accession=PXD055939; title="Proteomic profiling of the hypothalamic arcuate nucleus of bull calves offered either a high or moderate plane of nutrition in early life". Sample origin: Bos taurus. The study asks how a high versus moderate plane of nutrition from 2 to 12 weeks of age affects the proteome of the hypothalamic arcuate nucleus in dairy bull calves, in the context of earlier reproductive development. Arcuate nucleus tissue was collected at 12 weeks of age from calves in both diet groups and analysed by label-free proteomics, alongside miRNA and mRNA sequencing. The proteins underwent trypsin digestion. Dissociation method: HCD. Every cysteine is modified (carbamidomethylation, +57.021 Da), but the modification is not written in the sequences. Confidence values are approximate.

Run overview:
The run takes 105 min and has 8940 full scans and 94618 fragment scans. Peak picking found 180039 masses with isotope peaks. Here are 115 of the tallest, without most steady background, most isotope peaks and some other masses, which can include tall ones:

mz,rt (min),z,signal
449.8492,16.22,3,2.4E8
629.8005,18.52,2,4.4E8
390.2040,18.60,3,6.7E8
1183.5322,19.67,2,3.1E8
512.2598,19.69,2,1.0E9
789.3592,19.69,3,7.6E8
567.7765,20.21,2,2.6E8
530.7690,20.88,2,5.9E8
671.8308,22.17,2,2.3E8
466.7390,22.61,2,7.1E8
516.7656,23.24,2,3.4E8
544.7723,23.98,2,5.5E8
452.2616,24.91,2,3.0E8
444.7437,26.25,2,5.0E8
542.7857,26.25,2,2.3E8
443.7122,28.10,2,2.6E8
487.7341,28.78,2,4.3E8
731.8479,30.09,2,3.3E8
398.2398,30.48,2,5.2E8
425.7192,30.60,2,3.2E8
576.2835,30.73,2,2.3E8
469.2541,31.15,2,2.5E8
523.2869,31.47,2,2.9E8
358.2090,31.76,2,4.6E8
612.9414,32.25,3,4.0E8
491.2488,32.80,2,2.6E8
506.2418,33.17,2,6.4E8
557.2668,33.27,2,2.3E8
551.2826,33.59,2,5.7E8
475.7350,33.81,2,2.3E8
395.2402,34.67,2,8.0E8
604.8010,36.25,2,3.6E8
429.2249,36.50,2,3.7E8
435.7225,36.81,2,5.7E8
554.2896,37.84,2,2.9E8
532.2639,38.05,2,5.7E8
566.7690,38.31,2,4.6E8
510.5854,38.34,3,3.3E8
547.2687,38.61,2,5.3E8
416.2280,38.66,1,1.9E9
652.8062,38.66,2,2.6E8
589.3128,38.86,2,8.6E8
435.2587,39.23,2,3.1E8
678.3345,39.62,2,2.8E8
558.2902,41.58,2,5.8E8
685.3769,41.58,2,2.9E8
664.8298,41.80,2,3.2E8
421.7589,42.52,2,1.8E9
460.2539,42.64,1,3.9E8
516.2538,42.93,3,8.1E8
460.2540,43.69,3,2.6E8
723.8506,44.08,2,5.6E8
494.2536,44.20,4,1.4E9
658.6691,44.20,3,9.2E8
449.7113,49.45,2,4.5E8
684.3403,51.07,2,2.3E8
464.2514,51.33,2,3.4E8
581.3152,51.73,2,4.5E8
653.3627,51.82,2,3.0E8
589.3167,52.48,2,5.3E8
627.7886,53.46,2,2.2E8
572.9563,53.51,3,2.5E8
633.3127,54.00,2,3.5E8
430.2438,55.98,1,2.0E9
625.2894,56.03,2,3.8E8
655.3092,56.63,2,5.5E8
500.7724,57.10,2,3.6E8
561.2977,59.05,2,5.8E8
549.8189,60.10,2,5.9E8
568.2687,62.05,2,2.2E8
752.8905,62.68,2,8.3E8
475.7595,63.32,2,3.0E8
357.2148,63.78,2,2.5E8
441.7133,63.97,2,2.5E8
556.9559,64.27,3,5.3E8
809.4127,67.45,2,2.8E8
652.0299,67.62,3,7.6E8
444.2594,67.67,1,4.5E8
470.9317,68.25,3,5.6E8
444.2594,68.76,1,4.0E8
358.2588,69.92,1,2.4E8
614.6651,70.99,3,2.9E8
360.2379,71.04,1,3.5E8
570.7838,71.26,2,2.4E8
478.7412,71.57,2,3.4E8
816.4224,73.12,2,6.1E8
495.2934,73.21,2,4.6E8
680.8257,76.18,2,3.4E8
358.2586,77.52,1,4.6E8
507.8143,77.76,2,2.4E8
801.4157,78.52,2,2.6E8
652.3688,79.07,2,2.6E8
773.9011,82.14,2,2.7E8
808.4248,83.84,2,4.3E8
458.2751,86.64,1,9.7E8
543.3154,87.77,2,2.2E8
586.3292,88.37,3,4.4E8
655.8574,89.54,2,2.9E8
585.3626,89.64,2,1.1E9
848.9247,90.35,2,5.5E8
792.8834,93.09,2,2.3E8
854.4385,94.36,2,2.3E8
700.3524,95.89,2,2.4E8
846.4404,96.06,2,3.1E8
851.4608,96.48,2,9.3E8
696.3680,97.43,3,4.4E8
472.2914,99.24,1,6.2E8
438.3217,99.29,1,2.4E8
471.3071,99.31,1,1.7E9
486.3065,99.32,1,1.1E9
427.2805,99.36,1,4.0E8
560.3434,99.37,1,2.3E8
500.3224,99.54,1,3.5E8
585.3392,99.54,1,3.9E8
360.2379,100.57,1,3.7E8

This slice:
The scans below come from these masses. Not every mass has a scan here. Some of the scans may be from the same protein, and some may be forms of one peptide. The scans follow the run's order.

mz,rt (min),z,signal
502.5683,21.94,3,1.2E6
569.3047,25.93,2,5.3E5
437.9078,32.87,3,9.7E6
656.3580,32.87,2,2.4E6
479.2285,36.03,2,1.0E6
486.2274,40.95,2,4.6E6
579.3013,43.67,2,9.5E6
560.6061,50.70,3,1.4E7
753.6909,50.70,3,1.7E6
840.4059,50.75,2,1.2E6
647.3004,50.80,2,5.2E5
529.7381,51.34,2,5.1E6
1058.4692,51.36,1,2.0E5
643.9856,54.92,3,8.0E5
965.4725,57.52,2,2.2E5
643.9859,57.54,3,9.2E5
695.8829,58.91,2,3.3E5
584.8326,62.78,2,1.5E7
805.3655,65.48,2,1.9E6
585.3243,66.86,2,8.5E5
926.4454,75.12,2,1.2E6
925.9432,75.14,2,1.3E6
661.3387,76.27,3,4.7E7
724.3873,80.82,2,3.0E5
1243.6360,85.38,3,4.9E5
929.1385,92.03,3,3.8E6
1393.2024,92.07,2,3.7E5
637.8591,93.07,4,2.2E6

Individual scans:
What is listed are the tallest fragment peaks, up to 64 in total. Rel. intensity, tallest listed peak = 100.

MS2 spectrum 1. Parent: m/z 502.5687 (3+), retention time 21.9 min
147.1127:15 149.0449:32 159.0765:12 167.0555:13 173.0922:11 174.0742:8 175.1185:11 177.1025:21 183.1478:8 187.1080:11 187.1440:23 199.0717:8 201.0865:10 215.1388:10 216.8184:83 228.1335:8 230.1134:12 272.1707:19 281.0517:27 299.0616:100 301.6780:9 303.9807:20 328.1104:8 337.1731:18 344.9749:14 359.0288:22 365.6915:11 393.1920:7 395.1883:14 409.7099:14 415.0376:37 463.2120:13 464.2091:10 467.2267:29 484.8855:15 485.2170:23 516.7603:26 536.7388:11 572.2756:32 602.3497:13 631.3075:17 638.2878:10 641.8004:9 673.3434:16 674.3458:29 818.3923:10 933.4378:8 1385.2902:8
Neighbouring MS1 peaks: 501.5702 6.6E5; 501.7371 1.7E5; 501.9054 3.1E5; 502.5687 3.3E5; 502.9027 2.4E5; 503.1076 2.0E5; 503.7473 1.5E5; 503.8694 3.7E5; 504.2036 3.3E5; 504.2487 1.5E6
Explained peaks:
147.1127,y1
602.3497,y5
301.6780,y5²⁺
409.7099,y7²⁺
933.4378,y8
467.2267,y8²⁺
516.7603,y9²⁺
631.3075,y11²⁺
572.2756,y10-NH3²⁺
328.1104,b3-H2O
Best candidate: EDTQVDSEARPMK 0.99
Protein: Neural cell adhesion molecule L1 (L1CAM, E1BBI3)

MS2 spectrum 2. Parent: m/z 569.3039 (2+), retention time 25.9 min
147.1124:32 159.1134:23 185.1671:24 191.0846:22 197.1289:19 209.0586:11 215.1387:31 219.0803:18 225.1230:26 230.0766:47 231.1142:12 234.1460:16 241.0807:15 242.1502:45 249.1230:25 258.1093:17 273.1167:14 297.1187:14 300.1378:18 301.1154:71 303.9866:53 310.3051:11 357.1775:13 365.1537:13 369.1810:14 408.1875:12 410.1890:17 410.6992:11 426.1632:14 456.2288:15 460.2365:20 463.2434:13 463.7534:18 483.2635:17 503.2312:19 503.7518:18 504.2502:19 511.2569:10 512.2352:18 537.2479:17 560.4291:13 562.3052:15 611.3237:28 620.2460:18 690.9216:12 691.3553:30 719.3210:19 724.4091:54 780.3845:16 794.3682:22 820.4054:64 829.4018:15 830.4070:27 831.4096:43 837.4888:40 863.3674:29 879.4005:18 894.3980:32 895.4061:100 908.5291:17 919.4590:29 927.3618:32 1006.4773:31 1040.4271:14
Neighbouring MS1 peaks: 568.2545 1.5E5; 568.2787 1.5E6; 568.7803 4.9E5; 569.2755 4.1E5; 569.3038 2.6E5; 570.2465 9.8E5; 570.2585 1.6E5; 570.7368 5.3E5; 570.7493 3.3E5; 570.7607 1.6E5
Explained peaks:
147.1124,y1
483.2635,y5
611.3237,y6
724.4091,y7
837.4888,y8
908.5291,y9
230.0766,b2
301.1154,b3
273.1167,a3
Best candidate: DNALIQHAGAK 0.99
Protein: Rho guanine nucleotide exchange factor 10-like protein (ARHGEF10L, Q29RM4)

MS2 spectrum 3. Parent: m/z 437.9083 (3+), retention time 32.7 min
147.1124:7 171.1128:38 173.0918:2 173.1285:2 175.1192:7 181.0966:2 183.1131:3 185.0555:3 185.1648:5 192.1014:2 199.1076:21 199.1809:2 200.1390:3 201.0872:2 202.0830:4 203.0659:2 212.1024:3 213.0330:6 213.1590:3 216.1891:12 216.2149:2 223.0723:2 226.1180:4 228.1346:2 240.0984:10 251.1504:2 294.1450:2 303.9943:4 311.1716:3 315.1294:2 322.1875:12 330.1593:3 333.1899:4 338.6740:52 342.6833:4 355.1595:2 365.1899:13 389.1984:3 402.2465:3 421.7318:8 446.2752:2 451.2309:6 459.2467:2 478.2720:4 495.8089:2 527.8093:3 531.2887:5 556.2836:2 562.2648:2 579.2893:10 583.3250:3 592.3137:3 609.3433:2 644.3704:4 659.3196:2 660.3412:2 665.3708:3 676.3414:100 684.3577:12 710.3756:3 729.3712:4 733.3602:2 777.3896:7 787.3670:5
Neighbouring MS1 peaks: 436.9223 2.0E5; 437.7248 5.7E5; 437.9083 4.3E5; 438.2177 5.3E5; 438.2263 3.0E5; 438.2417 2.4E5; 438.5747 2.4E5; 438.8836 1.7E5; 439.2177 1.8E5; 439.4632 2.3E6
Explained peaks:
147.1124,y1
592.3137,y5
729.3712,y6
365.1899,y6²⁺
421.7318,y7²⁺
478.2720,y8²⁺
527.8093,y9²⁺
665.3708,y6-CH4SO
333.1899,y6-CH4SO²⁺
446.2752,y8-CH4SO²⁺
495.8089,y9-CH4SO²⁺
583.3250,y10-NH3²⁺
240.0984,b2-H2O
Best candidate: EQVLLHQM(+15.99)AVK 0.90
Protein: Neural cell adhesion molecule L1 (L1CAM, E1BBI3)

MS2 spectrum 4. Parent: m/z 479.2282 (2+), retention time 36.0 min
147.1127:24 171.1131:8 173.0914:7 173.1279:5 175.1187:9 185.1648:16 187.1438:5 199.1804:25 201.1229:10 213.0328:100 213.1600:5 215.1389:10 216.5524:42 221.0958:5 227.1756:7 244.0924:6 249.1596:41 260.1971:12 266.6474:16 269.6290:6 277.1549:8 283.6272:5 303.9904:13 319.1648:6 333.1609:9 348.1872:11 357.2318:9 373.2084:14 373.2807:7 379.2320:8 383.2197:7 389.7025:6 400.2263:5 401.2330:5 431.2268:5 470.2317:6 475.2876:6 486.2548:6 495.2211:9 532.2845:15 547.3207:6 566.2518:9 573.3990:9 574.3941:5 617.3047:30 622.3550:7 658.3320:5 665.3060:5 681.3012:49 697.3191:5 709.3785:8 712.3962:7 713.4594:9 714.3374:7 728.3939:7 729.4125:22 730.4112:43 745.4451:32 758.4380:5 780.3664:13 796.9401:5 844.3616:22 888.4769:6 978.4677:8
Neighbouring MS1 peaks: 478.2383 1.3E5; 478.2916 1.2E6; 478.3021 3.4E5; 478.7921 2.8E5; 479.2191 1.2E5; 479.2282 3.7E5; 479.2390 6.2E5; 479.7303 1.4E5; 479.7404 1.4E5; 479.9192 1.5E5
Explained peaks:
147.1127,y1
348.1872,y3
495.2211,y4
681.3012,y5
844.3616,y6
277.1549,b2
431.2268,y4-CH4SO
617.3047,y5-CH4SO
780.3664,y6-CH4SO
249.1596,a2
Best candidate: IYWM(+15.99)NSK 0.99
Protein: Neural cell adhesion molecule L1 (L1CAM, E1BBI3)

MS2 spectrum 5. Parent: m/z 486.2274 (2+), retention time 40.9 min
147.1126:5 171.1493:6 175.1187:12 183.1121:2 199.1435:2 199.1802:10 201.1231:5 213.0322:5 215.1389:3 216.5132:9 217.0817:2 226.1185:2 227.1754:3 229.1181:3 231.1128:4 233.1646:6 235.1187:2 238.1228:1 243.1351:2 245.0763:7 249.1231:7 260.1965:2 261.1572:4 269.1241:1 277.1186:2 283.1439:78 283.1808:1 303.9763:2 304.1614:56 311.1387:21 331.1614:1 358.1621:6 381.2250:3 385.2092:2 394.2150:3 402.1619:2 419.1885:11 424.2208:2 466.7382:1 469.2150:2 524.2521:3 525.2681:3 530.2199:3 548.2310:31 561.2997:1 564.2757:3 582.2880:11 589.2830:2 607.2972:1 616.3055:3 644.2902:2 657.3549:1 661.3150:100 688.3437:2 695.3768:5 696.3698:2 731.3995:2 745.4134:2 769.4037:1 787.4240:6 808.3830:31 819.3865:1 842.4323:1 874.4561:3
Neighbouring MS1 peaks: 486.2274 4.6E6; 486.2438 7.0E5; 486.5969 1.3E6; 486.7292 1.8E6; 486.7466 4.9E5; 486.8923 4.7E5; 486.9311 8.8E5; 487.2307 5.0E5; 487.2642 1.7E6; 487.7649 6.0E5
Explained peaks:
175.1187,y1
304.1614,y2
419.1885,y3
548.2310,y4
661.3150,y5
331.1614,y5²⁺
808.3830,y6
311.1387,b2
424.2208,b3
402.1619,y3-NH3
530.2199,y4-H2O
644.2902,y5-NH3
283.1439,a2
215.1389,int IE-CO
217.0817,int ED-CO
233.1646,int FI-CO
243.1351,int IE
245.0763,int ED
261.1572,int FI
358.1621,int IED
Best candidate: YFIEDER 0.99
Protein: Neural cell adhesion molecule L1 (L1CAM, E1BBI3)

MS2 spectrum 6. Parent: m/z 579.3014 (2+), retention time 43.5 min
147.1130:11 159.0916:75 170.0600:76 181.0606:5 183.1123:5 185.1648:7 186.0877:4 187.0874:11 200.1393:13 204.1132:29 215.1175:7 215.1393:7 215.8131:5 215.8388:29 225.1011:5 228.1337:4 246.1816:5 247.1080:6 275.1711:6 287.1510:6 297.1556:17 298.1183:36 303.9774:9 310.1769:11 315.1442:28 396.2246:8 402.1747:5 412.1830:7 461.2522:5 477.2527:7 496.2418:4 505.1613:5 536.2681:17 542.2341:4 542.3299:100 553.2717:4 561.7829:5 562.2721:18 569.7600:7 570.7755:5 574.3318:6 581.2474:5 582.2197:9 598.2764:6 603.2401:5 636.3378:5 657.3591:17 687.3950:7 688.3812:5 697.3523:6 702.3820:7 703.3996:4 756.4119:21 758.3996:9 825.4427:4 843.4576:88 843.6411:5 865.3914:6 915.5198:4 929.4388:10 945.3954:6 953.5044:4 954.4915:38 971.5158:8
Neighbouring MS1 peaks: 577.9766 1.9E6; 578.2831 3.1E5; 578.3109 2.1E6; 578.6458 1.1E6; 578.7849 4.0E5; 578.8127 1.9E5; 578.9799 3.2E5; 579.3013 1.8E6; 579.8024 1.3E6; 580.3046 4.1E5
Explained peaks:
147.1130,y1
246.1816,y2
542.3299,y5
657.3591,y6
843.4576,y8
971.5158,y9
315.1442,b2
402.1747,b3
825.4427,y8-H2O
953.5044,y9-H2O
954.4915,y9-NH3
477.2527,y9-H2O²⁺
298.1183,b2-NH3
287.1510,a2
200.1393,int QV-CO
228.1337,int QV
297.1556,int PAQ
396.2246,int PAQV
412.1830,int DPAQ
159.0916,W immonium
Best candidate: WQSVDPAQVK 0.99
Protein: Neural cell adhesion molecule L1 (L1CAM, E1BBI3)

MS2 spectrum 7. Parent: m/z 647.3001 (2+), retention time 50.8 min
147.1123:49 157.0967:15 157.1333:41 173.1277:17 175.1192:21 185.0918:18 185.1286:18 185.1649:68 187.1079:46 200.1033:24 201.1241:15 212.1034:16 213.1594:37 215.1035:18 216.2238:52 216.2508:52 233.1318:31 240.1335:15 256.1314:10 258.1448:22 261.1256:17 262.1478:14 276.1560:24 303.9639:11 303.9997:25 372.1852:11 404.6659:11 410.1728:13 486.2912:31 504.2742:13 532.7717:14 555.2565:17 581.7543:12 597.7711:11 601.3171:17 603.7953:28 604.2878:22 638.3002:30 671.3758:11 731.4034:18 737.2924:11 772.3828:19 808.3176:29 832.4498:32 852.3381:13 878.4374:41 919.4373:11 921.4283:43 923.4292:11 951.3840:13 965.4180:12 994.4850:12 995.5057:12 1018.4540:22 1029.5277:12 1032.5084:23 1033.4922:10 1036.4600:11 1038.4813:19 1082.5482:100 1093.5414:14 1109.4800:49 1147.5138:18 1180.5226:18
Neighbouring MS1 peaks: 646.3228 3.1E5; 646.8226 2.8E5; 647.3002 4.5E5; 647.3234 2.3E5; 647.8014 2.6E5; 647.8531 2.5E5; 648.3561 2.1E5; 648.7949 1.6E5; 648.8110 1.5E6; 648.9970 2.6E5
Explained peaks:
147.1123,y1
276.1560,y2
486.2912,y4
671.3758,y6
1038.4813,y9
555.2565,y10²⁺
603.7953,y11²⁺
185.0918,b2
256.1314,b3
737.2924,b7
808.3176,b8
404.6659,b8²⁺
1018.4540,b10
1147.5138,b11
258.1448,y2-H2O
157.0967,a2
638.3002,precursor-H2O²⁺
Best candidate: SPADDHNAPIEK 0.90
Protein: Neural cell adhesion molecule L1 (L1CAM, E1BBI3)

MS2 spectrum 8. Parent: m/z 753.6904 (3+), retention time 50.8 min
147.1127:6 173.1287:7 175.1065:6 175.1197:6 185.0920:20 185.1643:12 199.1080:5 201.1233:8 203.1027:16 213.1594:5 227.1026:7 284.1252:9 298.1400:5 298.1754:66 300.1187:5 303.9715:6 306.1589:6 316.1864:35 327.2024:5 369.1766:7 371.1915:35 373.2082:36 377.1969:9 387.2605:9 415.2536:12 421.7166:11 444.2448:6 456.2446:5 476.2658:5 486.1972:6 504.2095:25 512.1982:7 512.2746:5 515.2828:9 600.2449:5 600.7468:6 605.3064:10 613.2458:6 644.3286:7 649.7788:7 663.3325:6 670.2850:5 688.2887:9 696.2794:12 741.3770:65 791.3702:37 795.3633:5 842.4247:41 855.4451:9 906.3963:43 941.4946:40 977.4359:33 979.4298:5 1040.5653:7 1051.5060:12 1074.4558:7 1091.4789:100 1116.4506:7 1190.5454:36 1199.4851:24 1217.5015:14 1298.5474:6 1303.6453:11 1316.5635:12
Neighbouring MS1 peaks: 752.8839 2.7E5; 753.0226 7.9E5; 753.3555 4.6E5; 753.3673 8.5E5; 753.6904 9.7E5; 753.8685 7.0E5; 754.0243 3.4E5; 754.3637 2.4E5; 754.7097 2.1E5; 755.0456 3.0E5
Explained peaks:
147.1127,y1
373.2082,y3
444.2448,y4
515.2828,y5
644.3286,y6
741.3770,y7
371.1915,y7²⁺
842.4247,y8
421.7166,y8²⁺
941.4946,y9
1040.5653,y10
504.2095,b5
688.2887,b7
1116.4506,b11
1217.5015,b12
1316.5635,b13
512.2746,y10-NH3²⁺
486.1972,b5-H2O
670.2850,b7-H2O
1199.4851,b12-H2O
1298.5474,b13-H2O
284.1252,int PGE
298.1400,int PEA
298.1754,int VTP
300.1187,int SPD
369.1766,int PEAA
613.2458,int PSPDSE
Best candidate: YGPGEPSPDSETVVTPEAAPEK at M+2 0.99
Protein: Neural cell adhesion molecule L1 (L1CAM, E1BBI3)

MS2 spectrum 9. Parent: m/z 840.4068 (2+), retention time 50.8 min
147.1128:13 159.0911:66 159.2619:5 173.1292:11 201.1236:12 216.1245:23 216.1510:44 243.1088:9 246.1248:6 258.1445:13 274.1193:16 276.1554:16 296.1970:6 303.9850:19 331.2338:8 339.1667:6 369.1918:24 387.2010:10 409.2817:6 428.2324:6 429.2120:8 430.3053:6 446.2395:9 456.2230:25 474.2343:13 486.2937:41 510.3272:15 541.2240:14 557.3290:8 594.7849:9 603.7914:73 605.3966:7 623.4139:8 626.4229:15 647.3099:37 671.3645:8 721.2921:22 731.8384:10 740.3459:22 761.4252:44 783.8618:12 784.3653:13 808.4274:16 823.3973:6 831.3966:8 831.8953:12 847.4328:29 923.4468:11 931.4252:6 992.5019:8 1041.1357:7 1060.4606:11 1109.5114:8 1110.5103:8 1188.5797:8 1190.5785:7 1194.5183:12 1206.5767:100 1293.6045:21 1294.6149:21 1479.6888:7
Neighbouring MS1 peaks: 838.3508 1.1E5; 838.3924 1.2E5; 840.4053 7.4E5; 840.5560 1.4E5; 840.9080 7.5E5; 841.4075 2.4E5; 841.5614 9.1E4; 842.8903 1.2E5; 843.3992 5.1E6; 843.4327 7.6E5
Against scan 7, the neutral mass is about 386.21 Da heavier. Recurring here: scan 7's y1, y2, y4, y6 and y11²⁺. Shifted by that mass: that scan's b8 to 1194.5183 (b11 here).
Explained peaks:
147.1128,y1
276.1554,y2
486.2937,y4
557.3290,y5
671.3645,y6
808.4274,y7
1109.5114,y10
1206.5767,y11
603.7914,y11²⁺
1293.6045,y12
647.3099,y12²⁺
1479.6888,y13
740.3459,y13²⁺
783.8618,y14²⁺
201.1236,b2
387.2010,b3
474.2343,b4
1194.5183,b11
258.1445,y2-H2O
594.7849,y11-H2O²⁺
731.8384,y13-NH3²⁺
369.1918,b3-H2O
456.2230,b4-H2O
173.1292,a2
446.2395,a4
831.3966,precursor-H2O²⁺
831.8953,precursor-NH3²⁺
246.1248,int SW-CO
274.1193,int SW
159.0911,W immonium
784.3653,y14²⁺ 13C
1110.5103,y10 13C
1294.6149,y12 13C
Best candidate: LSWSPADDHNAPIEK 0.99
Protein: Neural cell adhesion molecule L1 (L1CAM, E1BBI3)

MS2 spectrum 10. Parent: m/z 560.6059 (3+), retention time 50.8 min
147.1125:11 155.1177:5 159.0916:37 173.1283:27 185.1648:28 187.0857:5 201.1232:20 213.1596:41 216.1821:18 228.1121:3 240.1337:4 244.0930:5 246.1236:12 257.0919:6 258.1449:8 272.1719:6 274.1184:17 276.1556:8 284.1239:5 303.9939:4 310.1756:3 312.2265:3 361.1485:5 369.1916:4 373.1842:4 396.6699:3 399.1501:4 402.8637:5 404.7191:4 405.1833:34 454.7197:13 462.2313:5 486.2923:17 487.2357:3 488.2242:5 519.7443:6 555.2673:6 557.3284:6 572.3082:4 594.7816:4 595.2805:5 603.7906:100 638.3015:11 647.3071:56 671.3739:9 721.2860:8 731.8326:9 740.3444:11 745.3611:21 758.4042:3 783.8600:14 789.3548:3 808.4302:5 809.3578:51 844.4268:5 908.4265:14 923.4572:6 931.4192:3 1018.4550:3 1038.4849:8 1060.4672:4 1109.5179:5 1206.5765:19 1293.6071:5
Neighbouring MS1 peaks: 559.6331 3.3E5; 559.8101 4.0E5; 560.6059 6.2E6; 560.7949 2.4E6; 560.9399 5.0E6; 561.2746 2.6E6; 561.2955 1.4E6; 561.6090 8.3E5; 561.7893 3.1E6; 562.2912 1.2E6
Same neutral mass as scan 9, at another charge and at about the same time. Shared peaks include that scan's y7, y10, y11, y11²⁺, y12, y12²⁺, y13²⁺ and y14²⁺.
Explained peaks:
147.1125,y1
276.1556,y2
486.2923,y4
557.3284,y5
671.3739,y6
808.4302,y7
404.7191,y7²⁺
923.4572,y8
462.2313,y8²⁺
1038.4849,y9
519.7443,y9²⁺
1109.5179,y10
555.2673,y10²⁺
1206.5765,y11
603.7906,y11²⁺
1293.6071,y12
647.3071,y12²⁺
740.3444,y13²⁺
783.8600,y14²⁺
201.1232,b2
258.1449,y2-H2O
594.7816,y11-H2O²⁺
595.2805,y11-NH3²⁺
638.3015,y12-H2O²⁺
731.8326,y13-NH3²⁺
369.1916,b3-H2O
173.1283,a2
246.1236,int SW-CO
274.1184,int SW
284.1239,int PAD
361.1485,int SWS
399.1501,int PADD
159.0916,W immonium
Best candidate: LSWSPADDHNAPIEK 0.99
Protein: Neural cell adhesion molecule L1 (L1CAM, E1BBI3)

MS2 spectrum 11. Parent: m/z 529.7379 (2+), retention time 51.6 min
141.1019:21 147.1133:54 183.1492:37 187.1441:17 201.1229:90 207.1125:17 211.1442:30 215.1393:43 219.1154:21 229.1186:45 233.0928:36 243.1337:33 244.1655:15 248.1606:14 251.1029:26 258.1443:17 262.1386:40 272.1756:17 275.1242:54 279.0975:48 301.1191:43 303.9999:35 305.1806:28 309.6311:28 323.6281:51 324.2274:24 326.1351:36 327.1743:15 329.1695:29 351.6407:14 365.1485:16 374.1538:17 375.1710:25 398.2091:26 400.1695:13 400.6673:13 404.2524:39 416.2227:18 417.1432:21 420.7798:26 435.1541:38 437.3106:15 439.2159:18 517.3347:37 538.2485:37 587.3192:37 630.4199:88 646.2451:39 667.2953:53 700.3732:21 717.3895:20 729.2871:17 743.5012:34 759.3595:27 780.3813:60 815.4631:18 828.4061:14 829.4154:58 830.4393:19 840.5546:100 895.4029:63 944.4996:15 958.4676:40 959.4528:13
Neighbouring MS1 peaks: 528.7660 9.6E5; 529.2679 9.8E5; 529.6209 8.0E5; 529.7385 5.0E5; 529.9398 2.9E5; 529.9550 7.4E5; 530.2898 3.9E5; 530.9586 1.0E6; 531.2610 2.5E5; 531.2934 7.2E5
Explained peaks:
147.1133,y1
262.1386,y2
538.2485,y4
667.2953,y5
780.3813,y6
895.4029,y7
279.0975,b2
374.1538,y3-NH3
251.1029,a2
Best candidate: YDIEFEDK 0.99
Protein: Neural cell adhesion molecule L1 (L1CAM, E1BBI3)

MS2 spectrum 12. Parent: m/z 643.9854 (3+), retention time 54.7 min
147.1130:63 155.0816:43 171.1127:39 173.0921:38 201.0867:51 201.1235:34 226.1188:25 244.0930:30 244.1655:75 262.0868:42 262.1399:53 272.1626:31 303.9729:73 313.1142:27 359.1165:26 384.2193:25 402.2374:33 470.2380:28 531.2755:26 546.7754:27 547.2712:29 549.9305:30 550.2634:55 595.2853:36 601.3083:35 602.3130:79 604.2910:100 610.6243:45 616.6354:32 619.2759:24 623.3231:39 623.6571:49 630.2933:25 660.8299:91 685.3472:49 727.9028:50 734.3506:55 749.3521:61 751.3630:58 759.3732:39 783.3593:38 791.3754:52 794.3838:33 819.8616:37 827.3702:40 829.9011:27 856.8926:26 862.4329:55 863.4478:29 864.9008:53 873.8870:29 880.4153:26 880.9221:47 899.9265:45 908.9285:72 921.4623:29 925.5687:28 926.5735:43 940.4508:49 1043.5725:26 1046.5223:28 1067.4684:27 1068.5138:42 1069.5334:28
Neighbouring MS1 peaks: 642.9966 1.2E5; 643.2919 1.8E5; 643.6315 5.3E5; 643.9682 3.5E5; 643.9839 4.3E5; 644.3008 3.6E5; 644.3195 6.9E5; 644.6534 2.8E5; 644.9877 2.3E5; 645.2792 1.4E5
Explained peaks:
147.1130,y1
244.1655,y2
402.2374,y4
531.2755,y5
602.3130,y6
749.3521,y7
862.4329,y8
685.3472,y12²⁺
794.3838,y14²⁺
829.9011,y15²⁺
880.4153,y16²⁺
908.9285,y17²⁺
171.1127,b2
272.1626,b3
827.3702,b8
940.4508,b9
1068.5138,b10
384.2193,y4-H2O
899.9265,y17-H2O²⁺
880.9221,y16²⁺ 13C
Best candidate: LGTAMSHEIQLM(+15.99)AEGTPK 0.99
Protein: Neural cell adhesion molecule L1 (L1CAM, E1BBI3)

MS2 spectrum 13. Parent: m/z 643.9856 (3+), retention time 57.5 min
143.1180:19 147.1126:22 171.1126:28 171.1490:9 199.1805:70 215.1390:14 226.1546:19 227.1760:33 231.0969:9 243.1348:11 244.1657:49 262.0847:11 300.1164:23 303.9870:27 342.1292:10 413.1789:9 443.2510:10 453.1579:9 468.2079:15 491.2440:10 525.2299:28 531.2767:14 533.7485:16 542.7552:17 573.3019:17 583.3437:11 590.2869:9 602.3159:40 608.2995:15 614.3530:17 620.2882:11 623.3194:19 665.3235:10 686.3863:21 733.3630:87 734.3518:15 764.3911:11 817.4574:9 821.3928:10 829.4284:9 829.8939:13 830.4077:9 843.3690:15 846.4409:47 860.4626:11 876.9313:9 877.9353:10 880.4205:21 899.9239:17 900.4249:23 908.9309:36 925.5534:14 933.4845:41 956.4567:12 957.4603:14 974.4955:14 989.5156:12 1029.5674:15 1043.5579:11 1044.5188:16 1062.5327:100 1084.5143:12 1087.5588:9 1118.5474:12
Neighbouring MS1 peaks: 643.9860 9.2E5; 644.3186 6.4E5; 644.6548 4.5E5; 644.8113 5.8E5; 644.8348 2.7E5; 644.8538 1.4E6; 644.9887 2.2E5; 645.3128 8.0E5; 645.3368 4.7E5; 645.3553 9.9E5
Same precursor as scan 12, but 3 min later. A modification may sit on another residue here, which would move the fragments between the two sites. Shared peaks include that scan's b2, y1, y2, y5, y6, y15²⁺, y16²⁺ and y17²⁺.
Explained peaks:
147.1126,y1
244.1657,y2
531.2767,y5
602.3159,y6
733.3630,y7
846.4409,y8
974.4955,y9
829.8939,y15²⁺
880.4205,y16²⁺
908.9309,y17²⁺
171.1126,b2
843.3690,b8
956.4567,b9
1084.5143,b10
542.7552,b10²⁺
226.1546,y2-H2O
829.4284,y8-NH3
957.4603,y9-NH3
821.3928,y15-NH3²⁺
876.9313,y17-CH4SO²⁺
899.9239,y17-H2O²⁺
900.4249,y17-NH3²⁺
413.1789,b8-H2O²⁺
533.7485,b10-H2O²⁺
590.2869,b11-H2O²⁺
143.1180,a2
215.1390,int EI-CO
243.1348,int EI
Best candidate: LGTAM(+15.99)SHEIQLMAEGTPK 0.99
Protein: Neural cell adhesion molecule L1 (L1CAM, E1BBI3)

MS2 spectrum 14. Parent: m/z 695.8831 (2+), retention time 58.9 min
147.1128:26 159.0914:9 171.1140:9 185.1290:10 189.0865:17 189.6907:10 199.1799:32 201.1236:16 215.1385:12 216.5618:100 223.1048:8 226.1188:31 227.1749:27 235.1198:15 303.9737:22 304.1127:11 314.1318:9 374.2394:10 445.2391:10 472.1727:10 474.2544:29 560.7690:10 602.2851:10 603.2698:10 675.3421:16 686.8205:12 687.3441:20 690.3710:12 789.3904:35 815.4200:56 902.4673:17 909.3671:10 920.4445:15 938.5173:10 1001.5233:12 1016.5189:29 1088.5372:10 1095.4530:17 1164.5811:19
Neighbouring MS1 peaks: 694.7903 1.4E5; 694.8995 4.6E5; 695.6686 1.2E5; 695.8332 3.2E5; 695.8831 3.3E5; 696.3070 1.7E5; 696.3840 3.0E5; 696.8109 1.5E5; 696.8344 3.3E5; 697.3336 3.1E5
Explained peaks:
147.1128,y1
474.2544,y4
815.4200,y8
1001.5233,y10
1164.5811,y11
227.1749,b2
199.1799,a2
Best candidate: LLYSVGANVPTEK 0.90
Protein: von Willebrand factor A domain-containing protein 8 (VWA8, F1MIM5)

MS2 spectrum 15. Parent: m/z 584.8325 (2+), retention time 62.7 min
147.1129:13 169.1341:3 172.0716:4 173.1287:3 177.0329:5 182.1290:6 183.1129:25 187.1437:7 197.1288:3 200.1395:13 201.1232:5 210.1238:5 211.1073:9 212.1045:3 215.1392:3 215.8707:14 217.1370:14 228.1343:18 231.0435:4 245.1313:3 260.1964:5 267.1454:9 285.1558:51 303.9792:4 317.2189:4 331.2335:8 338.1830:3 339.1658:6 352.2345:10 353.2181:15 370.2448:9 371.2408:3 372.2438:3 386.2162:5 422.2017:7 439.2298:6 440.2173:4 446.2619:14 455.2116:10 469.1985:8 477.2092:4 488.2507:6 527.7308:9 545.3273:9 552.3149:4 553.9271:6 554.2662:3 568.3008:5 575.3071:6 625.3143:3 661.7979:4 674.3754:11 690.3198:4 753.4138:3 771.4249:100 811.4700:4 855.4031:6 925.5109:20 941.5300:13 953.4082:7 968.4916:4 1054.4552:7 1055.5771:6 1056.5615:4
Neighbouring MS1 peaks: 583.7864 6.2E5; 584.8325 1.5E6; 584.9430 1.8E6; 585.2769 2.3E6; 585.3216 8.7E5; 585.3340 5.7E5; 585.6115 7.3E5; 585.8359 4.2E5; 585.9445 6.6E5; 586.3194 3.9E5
Explained peaks:
147.1129,y1
317.2189,y3
446.2619,y4
575.3071,y5
674.3754,y6
771.4249,y7
386.2162,y7²⁺
941.5300,y9
1055.5771,y10
228.1343,b2
285.1558,b3
753.4138,y7-H2O
210.1238,b2-H2O
211.1073,b2-NH3
267.1454,b3-H2O
200.1395,a2
169.1341,int PV-CO
172.0716,int NG
197.1288,int PV
455.2116,int PVEE
568.3008,int PVEEL
Best candidate: INGIPVEELGK 0.98
Protein: Neural cell adhesion molecule L1 (L1CAM, E1BBI3)

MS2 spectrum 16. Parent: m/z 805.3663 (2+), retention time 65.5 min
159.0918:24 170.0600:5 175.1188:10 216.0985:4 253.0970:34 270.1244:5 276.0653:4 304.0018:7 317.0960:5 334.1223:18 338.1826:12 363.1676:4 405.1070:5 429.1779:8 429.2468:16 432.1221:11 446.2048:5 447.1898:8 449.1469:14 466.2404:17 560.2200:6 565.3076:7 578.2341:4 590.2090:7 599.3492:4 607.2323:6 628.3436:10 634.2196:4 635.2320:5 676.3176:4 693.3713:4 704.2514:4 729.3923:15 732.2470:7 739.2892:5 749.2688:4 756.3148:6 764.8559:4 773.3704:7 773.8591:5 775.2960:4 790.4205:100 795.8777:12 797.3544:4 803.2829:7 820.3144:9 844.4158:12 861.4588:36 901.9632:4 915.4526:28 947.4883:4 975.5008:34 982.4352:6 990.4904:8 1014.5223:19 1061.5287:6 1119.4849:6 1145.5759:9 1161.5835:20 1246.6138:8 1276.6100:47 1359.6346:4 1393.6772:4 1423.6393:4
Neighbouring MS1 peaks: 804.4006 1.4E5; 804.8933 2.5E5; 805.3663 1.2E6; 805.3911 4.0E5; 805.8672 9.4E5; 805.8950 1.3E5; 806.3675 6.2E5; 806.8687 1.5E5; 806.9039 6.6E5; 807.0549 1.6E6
Explained peaks:
175.1188,y1
338.1826,y2
466.2404,y3
565.3076,y4
693.3713,y5
790.4205,y6
861.4588,y7
975.5008,y8
1161.5835,y9
1276.6100,y10
1423.6393,y11
334.1223,b2
449.1469,b3
635.2320,b4
749.2688,b5
820.3144,b6
270.1244,b2-CH4SO
732.2470,b5-NH3
756.3148,b6-CH4SO
803.2829,b6-NH3
607.2323,a4
773.3704,precursor-CH4SO²⁺
159.0918,W immonium
Best candidate: WM(+15.99)DWNAPQVQYR 0.99
Protein: Neural cell adhesion molecule L1 (L1CAM, E1BBI3)
Probably mixed in: QSFTMVADTPENLR (2+, m/z 804.89): b2 216.0985, b3 363.1676, y5 628.3436, y6 729.3923, y7 844.4158, y8 915.4526, y9 1014.5223, y11 1246.6138, y12 1393.6772

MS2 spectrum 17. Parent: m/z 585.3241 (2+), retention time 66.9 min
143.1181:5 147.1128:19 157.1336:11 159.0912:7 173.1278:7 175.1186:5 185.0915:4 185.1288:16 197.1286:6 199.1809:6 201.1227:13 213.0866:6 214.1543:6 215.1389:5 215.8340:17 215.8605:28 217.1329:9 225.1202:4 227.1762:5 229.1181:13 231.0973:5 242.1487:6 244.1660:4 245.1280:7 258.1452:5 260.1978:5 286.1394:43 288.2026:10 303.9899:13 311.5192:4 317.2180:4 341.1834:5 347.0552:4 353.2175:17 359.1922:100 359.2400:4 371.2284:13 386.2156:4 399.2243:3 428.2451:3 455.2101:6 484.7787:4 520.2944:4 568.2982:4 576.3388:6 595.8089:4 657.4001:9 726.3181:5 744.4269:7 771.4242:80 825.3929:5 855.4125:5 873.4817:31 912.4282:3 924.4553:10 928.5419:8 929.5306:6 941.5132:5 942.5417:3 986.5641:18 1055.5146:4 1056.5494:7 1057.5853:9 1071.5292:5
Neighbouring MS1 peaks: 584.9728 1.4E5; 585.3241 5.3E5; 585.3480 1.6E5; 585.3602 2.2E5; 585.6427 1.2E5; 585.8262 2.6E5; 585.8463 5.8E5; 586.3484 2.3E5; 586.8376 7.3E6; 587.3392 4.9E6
Against scan 15, the neutral mass is about 0.98 Da heavier. Shared peaks include that scan's y1, y3, y7 and y7²⁺. Moved by the same mass: scan 15's b2 to 229.1181, b3 to 286.1394, y10 to 1056.5494.
Explained peaks:
147.1128,y1
317.2180,y3
771.4242,y7
386.2156,y7²⁺
1056.5494,y10
229.1181,b2
286.1394,b3
399.2243,b4
428.2451,y4-H2O
201.1227,a2
258.1452,a3
371.2284,a4
455.2101,int PVEE
568.2982,int PVEEL
Best candidate: IN(+0.98)GIPVEELGK 0.98
Protein: Neural cell adhesion molecule L1 (L1CAM, E1BBI3)

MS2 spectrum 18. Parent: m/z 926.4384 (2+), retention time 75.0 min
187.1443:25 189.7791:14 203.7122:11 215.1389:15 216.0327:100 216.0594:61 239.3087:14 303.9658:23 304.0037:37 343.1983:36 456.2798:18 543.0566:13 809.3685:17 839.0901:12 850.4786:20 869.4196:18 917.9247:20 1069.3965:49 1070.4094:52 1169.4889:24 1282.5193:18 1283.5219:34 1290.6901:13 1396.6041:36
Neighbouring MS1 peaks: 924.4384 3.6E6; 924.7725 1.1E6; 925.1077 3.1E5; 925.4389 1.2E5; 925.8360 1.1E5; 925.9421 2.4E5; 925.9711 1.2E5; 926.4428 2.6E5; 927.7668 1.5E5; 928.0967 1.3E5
Explained peaks:
1069.3965,y9
1283.5219,y11
1396.6041,y12
215.1389,b2
343.1983,b3
456.2798,b4
187.1443,a2
917.9247,precursor-NH3²⁺
Best candidate: TLQLLN(+0.98)VGEEDDGEYR 0.40
Protein: Neural cell adhesion molecule L1 (L1CAM, E1BBI3), if the peptide is right

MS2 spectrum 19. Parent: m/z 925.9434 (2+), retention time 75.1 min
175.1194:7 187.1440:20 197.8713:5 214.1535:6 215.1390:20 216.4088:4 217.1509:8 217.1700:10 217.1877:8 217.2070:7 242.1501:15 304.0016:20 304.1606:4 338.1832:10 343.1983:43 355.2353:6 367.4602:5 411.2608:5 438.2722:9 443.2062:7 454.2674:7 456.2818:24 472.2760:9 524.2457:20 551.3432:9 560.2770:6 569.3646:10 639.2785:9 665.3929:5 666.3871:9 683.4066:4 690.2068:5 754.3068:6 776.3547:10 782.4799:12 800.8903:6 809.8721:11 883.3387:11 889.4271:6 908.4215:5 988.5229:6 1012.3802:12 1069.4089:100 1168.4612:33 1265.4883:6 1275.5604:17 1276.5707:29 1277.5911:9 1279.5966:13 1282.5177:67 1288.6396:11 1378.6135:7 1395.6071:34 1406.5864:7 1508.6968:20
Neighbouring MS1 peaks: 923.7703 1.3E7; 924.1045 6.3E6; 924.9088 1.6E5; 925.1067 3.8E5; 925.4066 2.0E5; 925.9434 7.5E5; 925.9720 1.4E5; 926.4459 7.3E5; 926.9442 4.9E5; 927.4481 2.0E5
Explained peaks:
175.1194,y1
338.1832,y2
524.2457,y4
639.2785,y5
754.3068,y6
883.3387,y7
1012.3802,y8
1069.4089,y9
1168.4612,y10
1282.5177,y11
1395.6071,y12
1508.6968,y13
215.1390,b2
343.1983,b3
456.2818,b4
569.3646,b5
683.4066,b6
782.4799,b7
1265.4883,y11-NH3
809.8721,y14-H2O²⁺
438.2722,b4-H2O
665.3929,b6-H2O
666.3871,b6-NH3
187.1440,a2
214.1535,int LQ-CO
242.1501,int LQ
355.2353,int LQL
Best candidate: TLQLLNVGEEDDGEYR 0.99
Protein: Neural cell adhesion molecule L1 (L1CAM, E1BBI3)

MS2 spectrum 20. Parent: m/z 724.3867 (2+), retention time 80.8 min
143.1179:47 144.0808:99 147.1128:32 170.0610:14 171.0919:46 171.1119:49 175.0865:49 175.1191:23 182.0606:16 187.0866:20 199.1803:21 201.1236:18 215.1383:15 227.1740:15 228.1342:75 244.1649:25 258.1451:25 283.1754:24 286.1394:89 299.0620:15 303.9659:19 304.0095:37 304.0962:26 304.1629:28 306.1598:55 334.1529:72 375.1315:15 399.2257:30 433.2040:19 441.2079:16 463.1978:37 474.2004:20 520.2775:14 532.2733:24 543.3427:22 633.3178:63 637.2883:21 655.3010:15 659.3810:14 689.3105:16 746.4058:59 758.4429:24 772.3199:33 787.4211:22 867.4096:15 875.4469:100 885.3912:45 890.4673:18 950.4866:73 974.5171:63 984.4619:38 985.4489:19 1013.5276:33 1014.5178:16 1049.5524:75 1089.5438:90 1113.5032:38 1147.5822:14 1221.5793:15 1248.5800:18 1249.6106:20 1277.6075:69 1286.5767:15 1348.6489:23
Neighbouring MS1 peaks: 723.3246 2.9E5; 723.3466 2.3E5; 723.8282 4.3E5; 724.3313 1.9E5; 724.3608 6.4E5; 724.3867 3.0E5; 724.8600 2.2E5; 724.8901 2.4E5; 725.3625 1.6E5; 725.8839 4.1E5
Explained peaks:
147.1128,y1
543.3427,y5
787.4211,y7
950.4866,y8
1049.5524,y9
286.1394,b3
399.2257,b4
258.1451,a3
Best candidate: DGLIVYEDSPLVK 0.99
Protein: von Willebrand factor A domain-containing protein 8 (VWA8, F1MIM5)
Probably mixed in: VAGMDVELTVEER (2+, m/z 724.36): b2 171.1119, y1 175.1191, b3 228.1342, y2 304.1629, y3 433.2040, b5 474.2004, y4 532.2733, y5 633.3178, y6 746.4058, y7 875.4469, y8 974.5171, y9 1089.5438, y11 1277.6075, y12 1348.6489

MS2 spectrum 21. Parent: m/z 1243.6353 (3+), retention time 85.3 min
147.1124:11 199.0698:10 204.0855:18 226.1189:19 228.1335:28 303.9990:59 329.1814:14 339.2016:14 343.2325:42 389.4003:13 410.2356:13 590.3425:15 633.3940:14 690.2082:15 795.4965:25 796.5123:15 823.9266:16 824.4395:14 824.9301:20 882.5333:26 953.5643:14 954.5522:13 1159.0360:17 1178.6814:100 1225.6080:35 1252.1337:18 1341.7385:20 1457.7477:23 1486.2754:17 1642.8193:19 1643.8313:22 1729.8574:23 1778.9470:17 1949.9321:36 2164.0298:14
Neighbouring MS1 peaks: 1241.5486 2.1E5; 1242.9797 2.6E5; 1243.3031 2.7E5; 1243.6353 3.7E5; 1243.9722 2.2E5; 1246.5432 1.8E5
Explained peaks:
147.1124,y1
343.2325,y3
795.4965,y7
882.5333,y8
953.5643,y9
1178.6814,y11
1341.7385,y12
1642.8193,y15
1729.8574,y16
1949.9321,y18
228.1335,b2
329.1814,b3
1225.6080,b12
410.2356,b4-H2O
823.9266,b16-H2O²⁺
226.1189,int PQ
339.2016,int PQI
1643.8313,y15 13C
Best candidate: VQTVNSQGKGPEPQITIGYSGEDYPQASPLLEPVK at M+2 0.80; or VQTVNSQGKGPEPQ(+0.98)ITIGYSGEDYPQASPLLEPVK at M+1 0.10
Protein: Neural cell adhesion molecule L1 (L1CAM, E1BBI3)

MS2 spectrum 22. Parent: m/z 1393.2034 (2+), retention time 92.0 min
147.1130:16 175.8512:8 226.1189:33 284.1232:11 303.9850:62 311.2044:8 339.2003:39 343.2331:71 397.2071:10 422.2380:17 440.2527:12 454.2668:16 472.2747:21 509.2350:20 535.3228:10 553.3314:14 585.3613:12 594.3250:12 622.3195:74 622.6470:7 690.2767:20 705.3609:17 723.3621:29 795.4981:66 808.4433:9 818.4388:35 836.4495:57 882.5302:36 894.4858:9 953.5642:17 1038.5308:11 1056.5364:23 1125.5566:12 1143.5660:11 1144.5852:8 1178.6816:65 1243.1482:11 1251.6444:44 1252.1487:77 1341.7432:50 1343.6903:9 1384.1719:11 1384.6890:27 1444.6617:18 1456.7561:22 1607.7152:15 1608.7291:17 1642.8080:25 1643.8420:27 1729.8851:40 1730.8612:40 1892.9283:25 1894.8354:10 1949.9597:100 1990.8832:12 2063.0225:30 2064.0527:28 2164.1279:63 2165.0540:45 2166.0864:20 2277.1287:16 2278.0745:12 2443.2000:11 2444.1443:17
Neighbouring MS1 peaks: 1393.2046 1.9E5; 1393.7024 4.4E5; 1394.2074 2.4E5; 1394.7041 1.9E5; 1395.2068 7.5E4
Explained peaks:
147.1130,y1
343.2331,y3
472.2747,y4
585.3613,y5
795.4981,y7
882.5302,y8
953.5642,y9
1178.6816,y11
1341.7432,y12
1456.7561,y13
1642.8080,y15
1729.8851,y16
1892.9283,y17
1949.9597,y18
2063.0225,y19
1251.6444,y23²⁺
284.1232,b3
509.2350,b5
622.3195,b6
723.3621,b7
836.4495,b8
1056.5364,b10
1143.5660,b11
1444.6617,b14
1607.7152,b15
1990.8832,b19
2443.2000,b23
454.2668,y4-H2O
705.3609,b7-H2O
818.4388,b8-H2O
1038.5308,b10-H2O
1125.5566,b11-H2O
594.3250,a6
1384.6890,precursor-NH3²⁺
226.1189,int PQ
339.2003,int PQI
440.2527,int PQIT
553.3314,int PQITI
1252.1487,y23²⁺ 13C
1608.7291,b15 13C
Best candidate: GPEPQITIGYSGEDYPQASPLLEPVK 0.99
Protein: Neural cell adhesion molecule L1 (L1CAM, E1BBI3)

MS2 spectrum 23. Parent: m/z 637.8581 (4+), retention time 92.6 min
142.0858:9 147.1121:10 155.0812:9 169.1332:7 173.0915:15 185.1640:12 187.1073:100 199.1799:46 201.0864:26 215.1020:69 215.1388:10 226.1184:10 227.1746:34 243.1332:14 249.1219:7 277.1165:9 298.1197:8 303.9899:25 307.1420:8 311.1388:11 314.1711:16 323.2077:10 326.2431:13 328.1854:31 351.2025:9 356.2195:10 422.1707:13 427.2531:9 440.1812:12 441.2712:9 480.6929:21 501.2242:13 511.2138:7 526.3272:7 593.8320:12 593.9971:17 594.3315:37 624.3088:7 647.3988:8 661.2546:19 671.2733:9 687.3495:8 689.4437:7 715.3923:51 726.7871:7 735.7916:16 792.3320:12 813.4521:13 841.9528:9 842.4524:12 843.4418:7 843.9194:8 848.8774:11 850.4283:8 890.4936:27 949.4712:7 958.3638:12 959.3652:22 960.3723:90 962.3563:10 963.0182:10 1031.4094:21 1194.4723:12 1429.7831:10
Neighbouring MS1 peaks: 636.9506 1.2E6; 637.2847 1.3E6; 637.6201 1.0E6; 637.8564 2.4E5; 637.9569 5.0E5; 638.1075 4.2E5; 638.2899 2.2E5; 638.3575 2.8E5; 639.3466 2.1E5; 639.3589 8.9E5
Explained peaks:
147.1121,y1
647.3988,y5
1429.7831,y12
715.3923,y12²⁺
813.4521,y14²⁺
841.9528,y15²⁺
890.4936,y16²⁺
593.9971,y16³⁺
201.0864,b2
314.1711,b3
427.2531,b4
526.3272,b5
593.8320,y10-H2O²⁺
594.3315,y10-NH3²⁺
173.0915,a2
326.2431,int LLV
351.2025,int PGPV
356.2195,int ELL
842.4524,y15²⁺ 13C
Best candidate: AELLVVGSPGPVPQLELSDHHLLK 0.90
Protein: Neural cell adhesion molecule L1 (L1CAM, E1BBI3)

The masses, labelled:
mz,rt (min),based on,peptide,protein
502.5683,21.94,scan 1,EDTQVDSEARPMK,L1CAM
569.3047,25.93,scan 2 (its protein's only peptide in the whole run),DNALIQHAGAK,ARHGEF10L (rests on one peptide)
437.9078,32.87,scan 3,EQVLLHQM(+15.99)AVK,L1CAM
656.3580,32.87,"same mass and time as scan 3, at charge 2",EQVLLHQM(+15.99)AVK,L1CAM
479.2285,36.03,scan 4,IYWM(+15.99)NSK,L1CAM
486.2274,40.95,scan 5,YFIEDER,L1CAM
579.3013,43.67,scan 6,WQSVDPAQVK,L1CAM
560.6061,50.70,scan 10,LSWSPADDHNAPIEK,L1CAM
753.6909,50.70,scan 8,YGPGEPSPDSETVVTPEAAPEK at M+2,L1CAM
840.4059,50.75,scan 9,LSWSPADDHNAPIEK,L1CAM
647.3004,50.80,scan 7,SPADDHNAPIEK,L1CAM
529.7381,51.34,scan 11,YDIEFEDK,L1CAM
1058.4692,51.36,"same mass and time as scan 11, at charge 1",YDIEFEDK,L1CAM
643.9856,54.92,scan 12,LGTAMSHEIQLM(+15.99)AEGTPK,L1CAM
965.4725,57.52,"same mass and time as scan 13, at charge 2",LGTAM(+15.99)SHEIQLMAEGTPK,L1CAM
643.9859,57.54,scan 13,LGTAM(+15.99)SHEIQLMAEGTPK,L1CAM
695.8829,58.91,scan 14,LLYSVGANVPTEK,VWA8
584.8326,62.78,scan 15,INGIPVEELGK,L1CAM
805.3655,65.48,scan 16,WM(+15.99)DWNAPQVQYR,L1CAM
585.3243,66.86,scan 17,IN(+0.98)GIPVEELGK,L1CAM
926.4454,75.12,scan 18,TLQLLN(+0.98)VGEEDDGEYR (only a guess),"L1CAM, if the peptide is right"
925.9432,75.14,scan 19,TLQLLNVGEEDDGEYR,L1CAM
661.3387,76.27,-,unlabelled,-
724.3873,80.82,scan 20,DGLIVYEDSPLVK,VWA8
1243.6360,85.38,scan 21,VQTVNSQGKGPEPQITIGYSGEDYPQASPLLEPVK at M+2 (uncertain),L1CAM
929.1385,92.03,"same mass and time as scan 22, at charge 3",GPEPQITIGYSGEDYPQASPLLEPVK,L1CAM
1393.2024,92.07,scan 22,GPEPQITIGYSGEDYPQASPLLEPVK,L1CAM
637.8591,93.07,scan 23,AELLVVGSPGPVPQLELSDHHLLK,L1CAM

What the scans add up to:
- Scans 1, 3, 4, 5, 6, 7, 8, 9, 10, 11, 12, 13, 15, 16, 17, 19, 21, 22 and 23: 16 peptides of Neural cell adhesion molecule L1 (L1CAM, E1BBI3). These scans cover residues 120-137, 169-175, 296-311, 368-378, 569-575, 604-627, 633-655, 695-716, 740-751, 788-822, 833-842, 1093-1103 and 1157-1169 of its 1257 residues. Scan 18 may belong here too.
- Scans 14 and 20: 2 peptides of von Willebrand factor A domain-containing protein 8 (VWA8, F1MIM5). These scans cover residues 245-257 and 792-804 of its 1873 residues.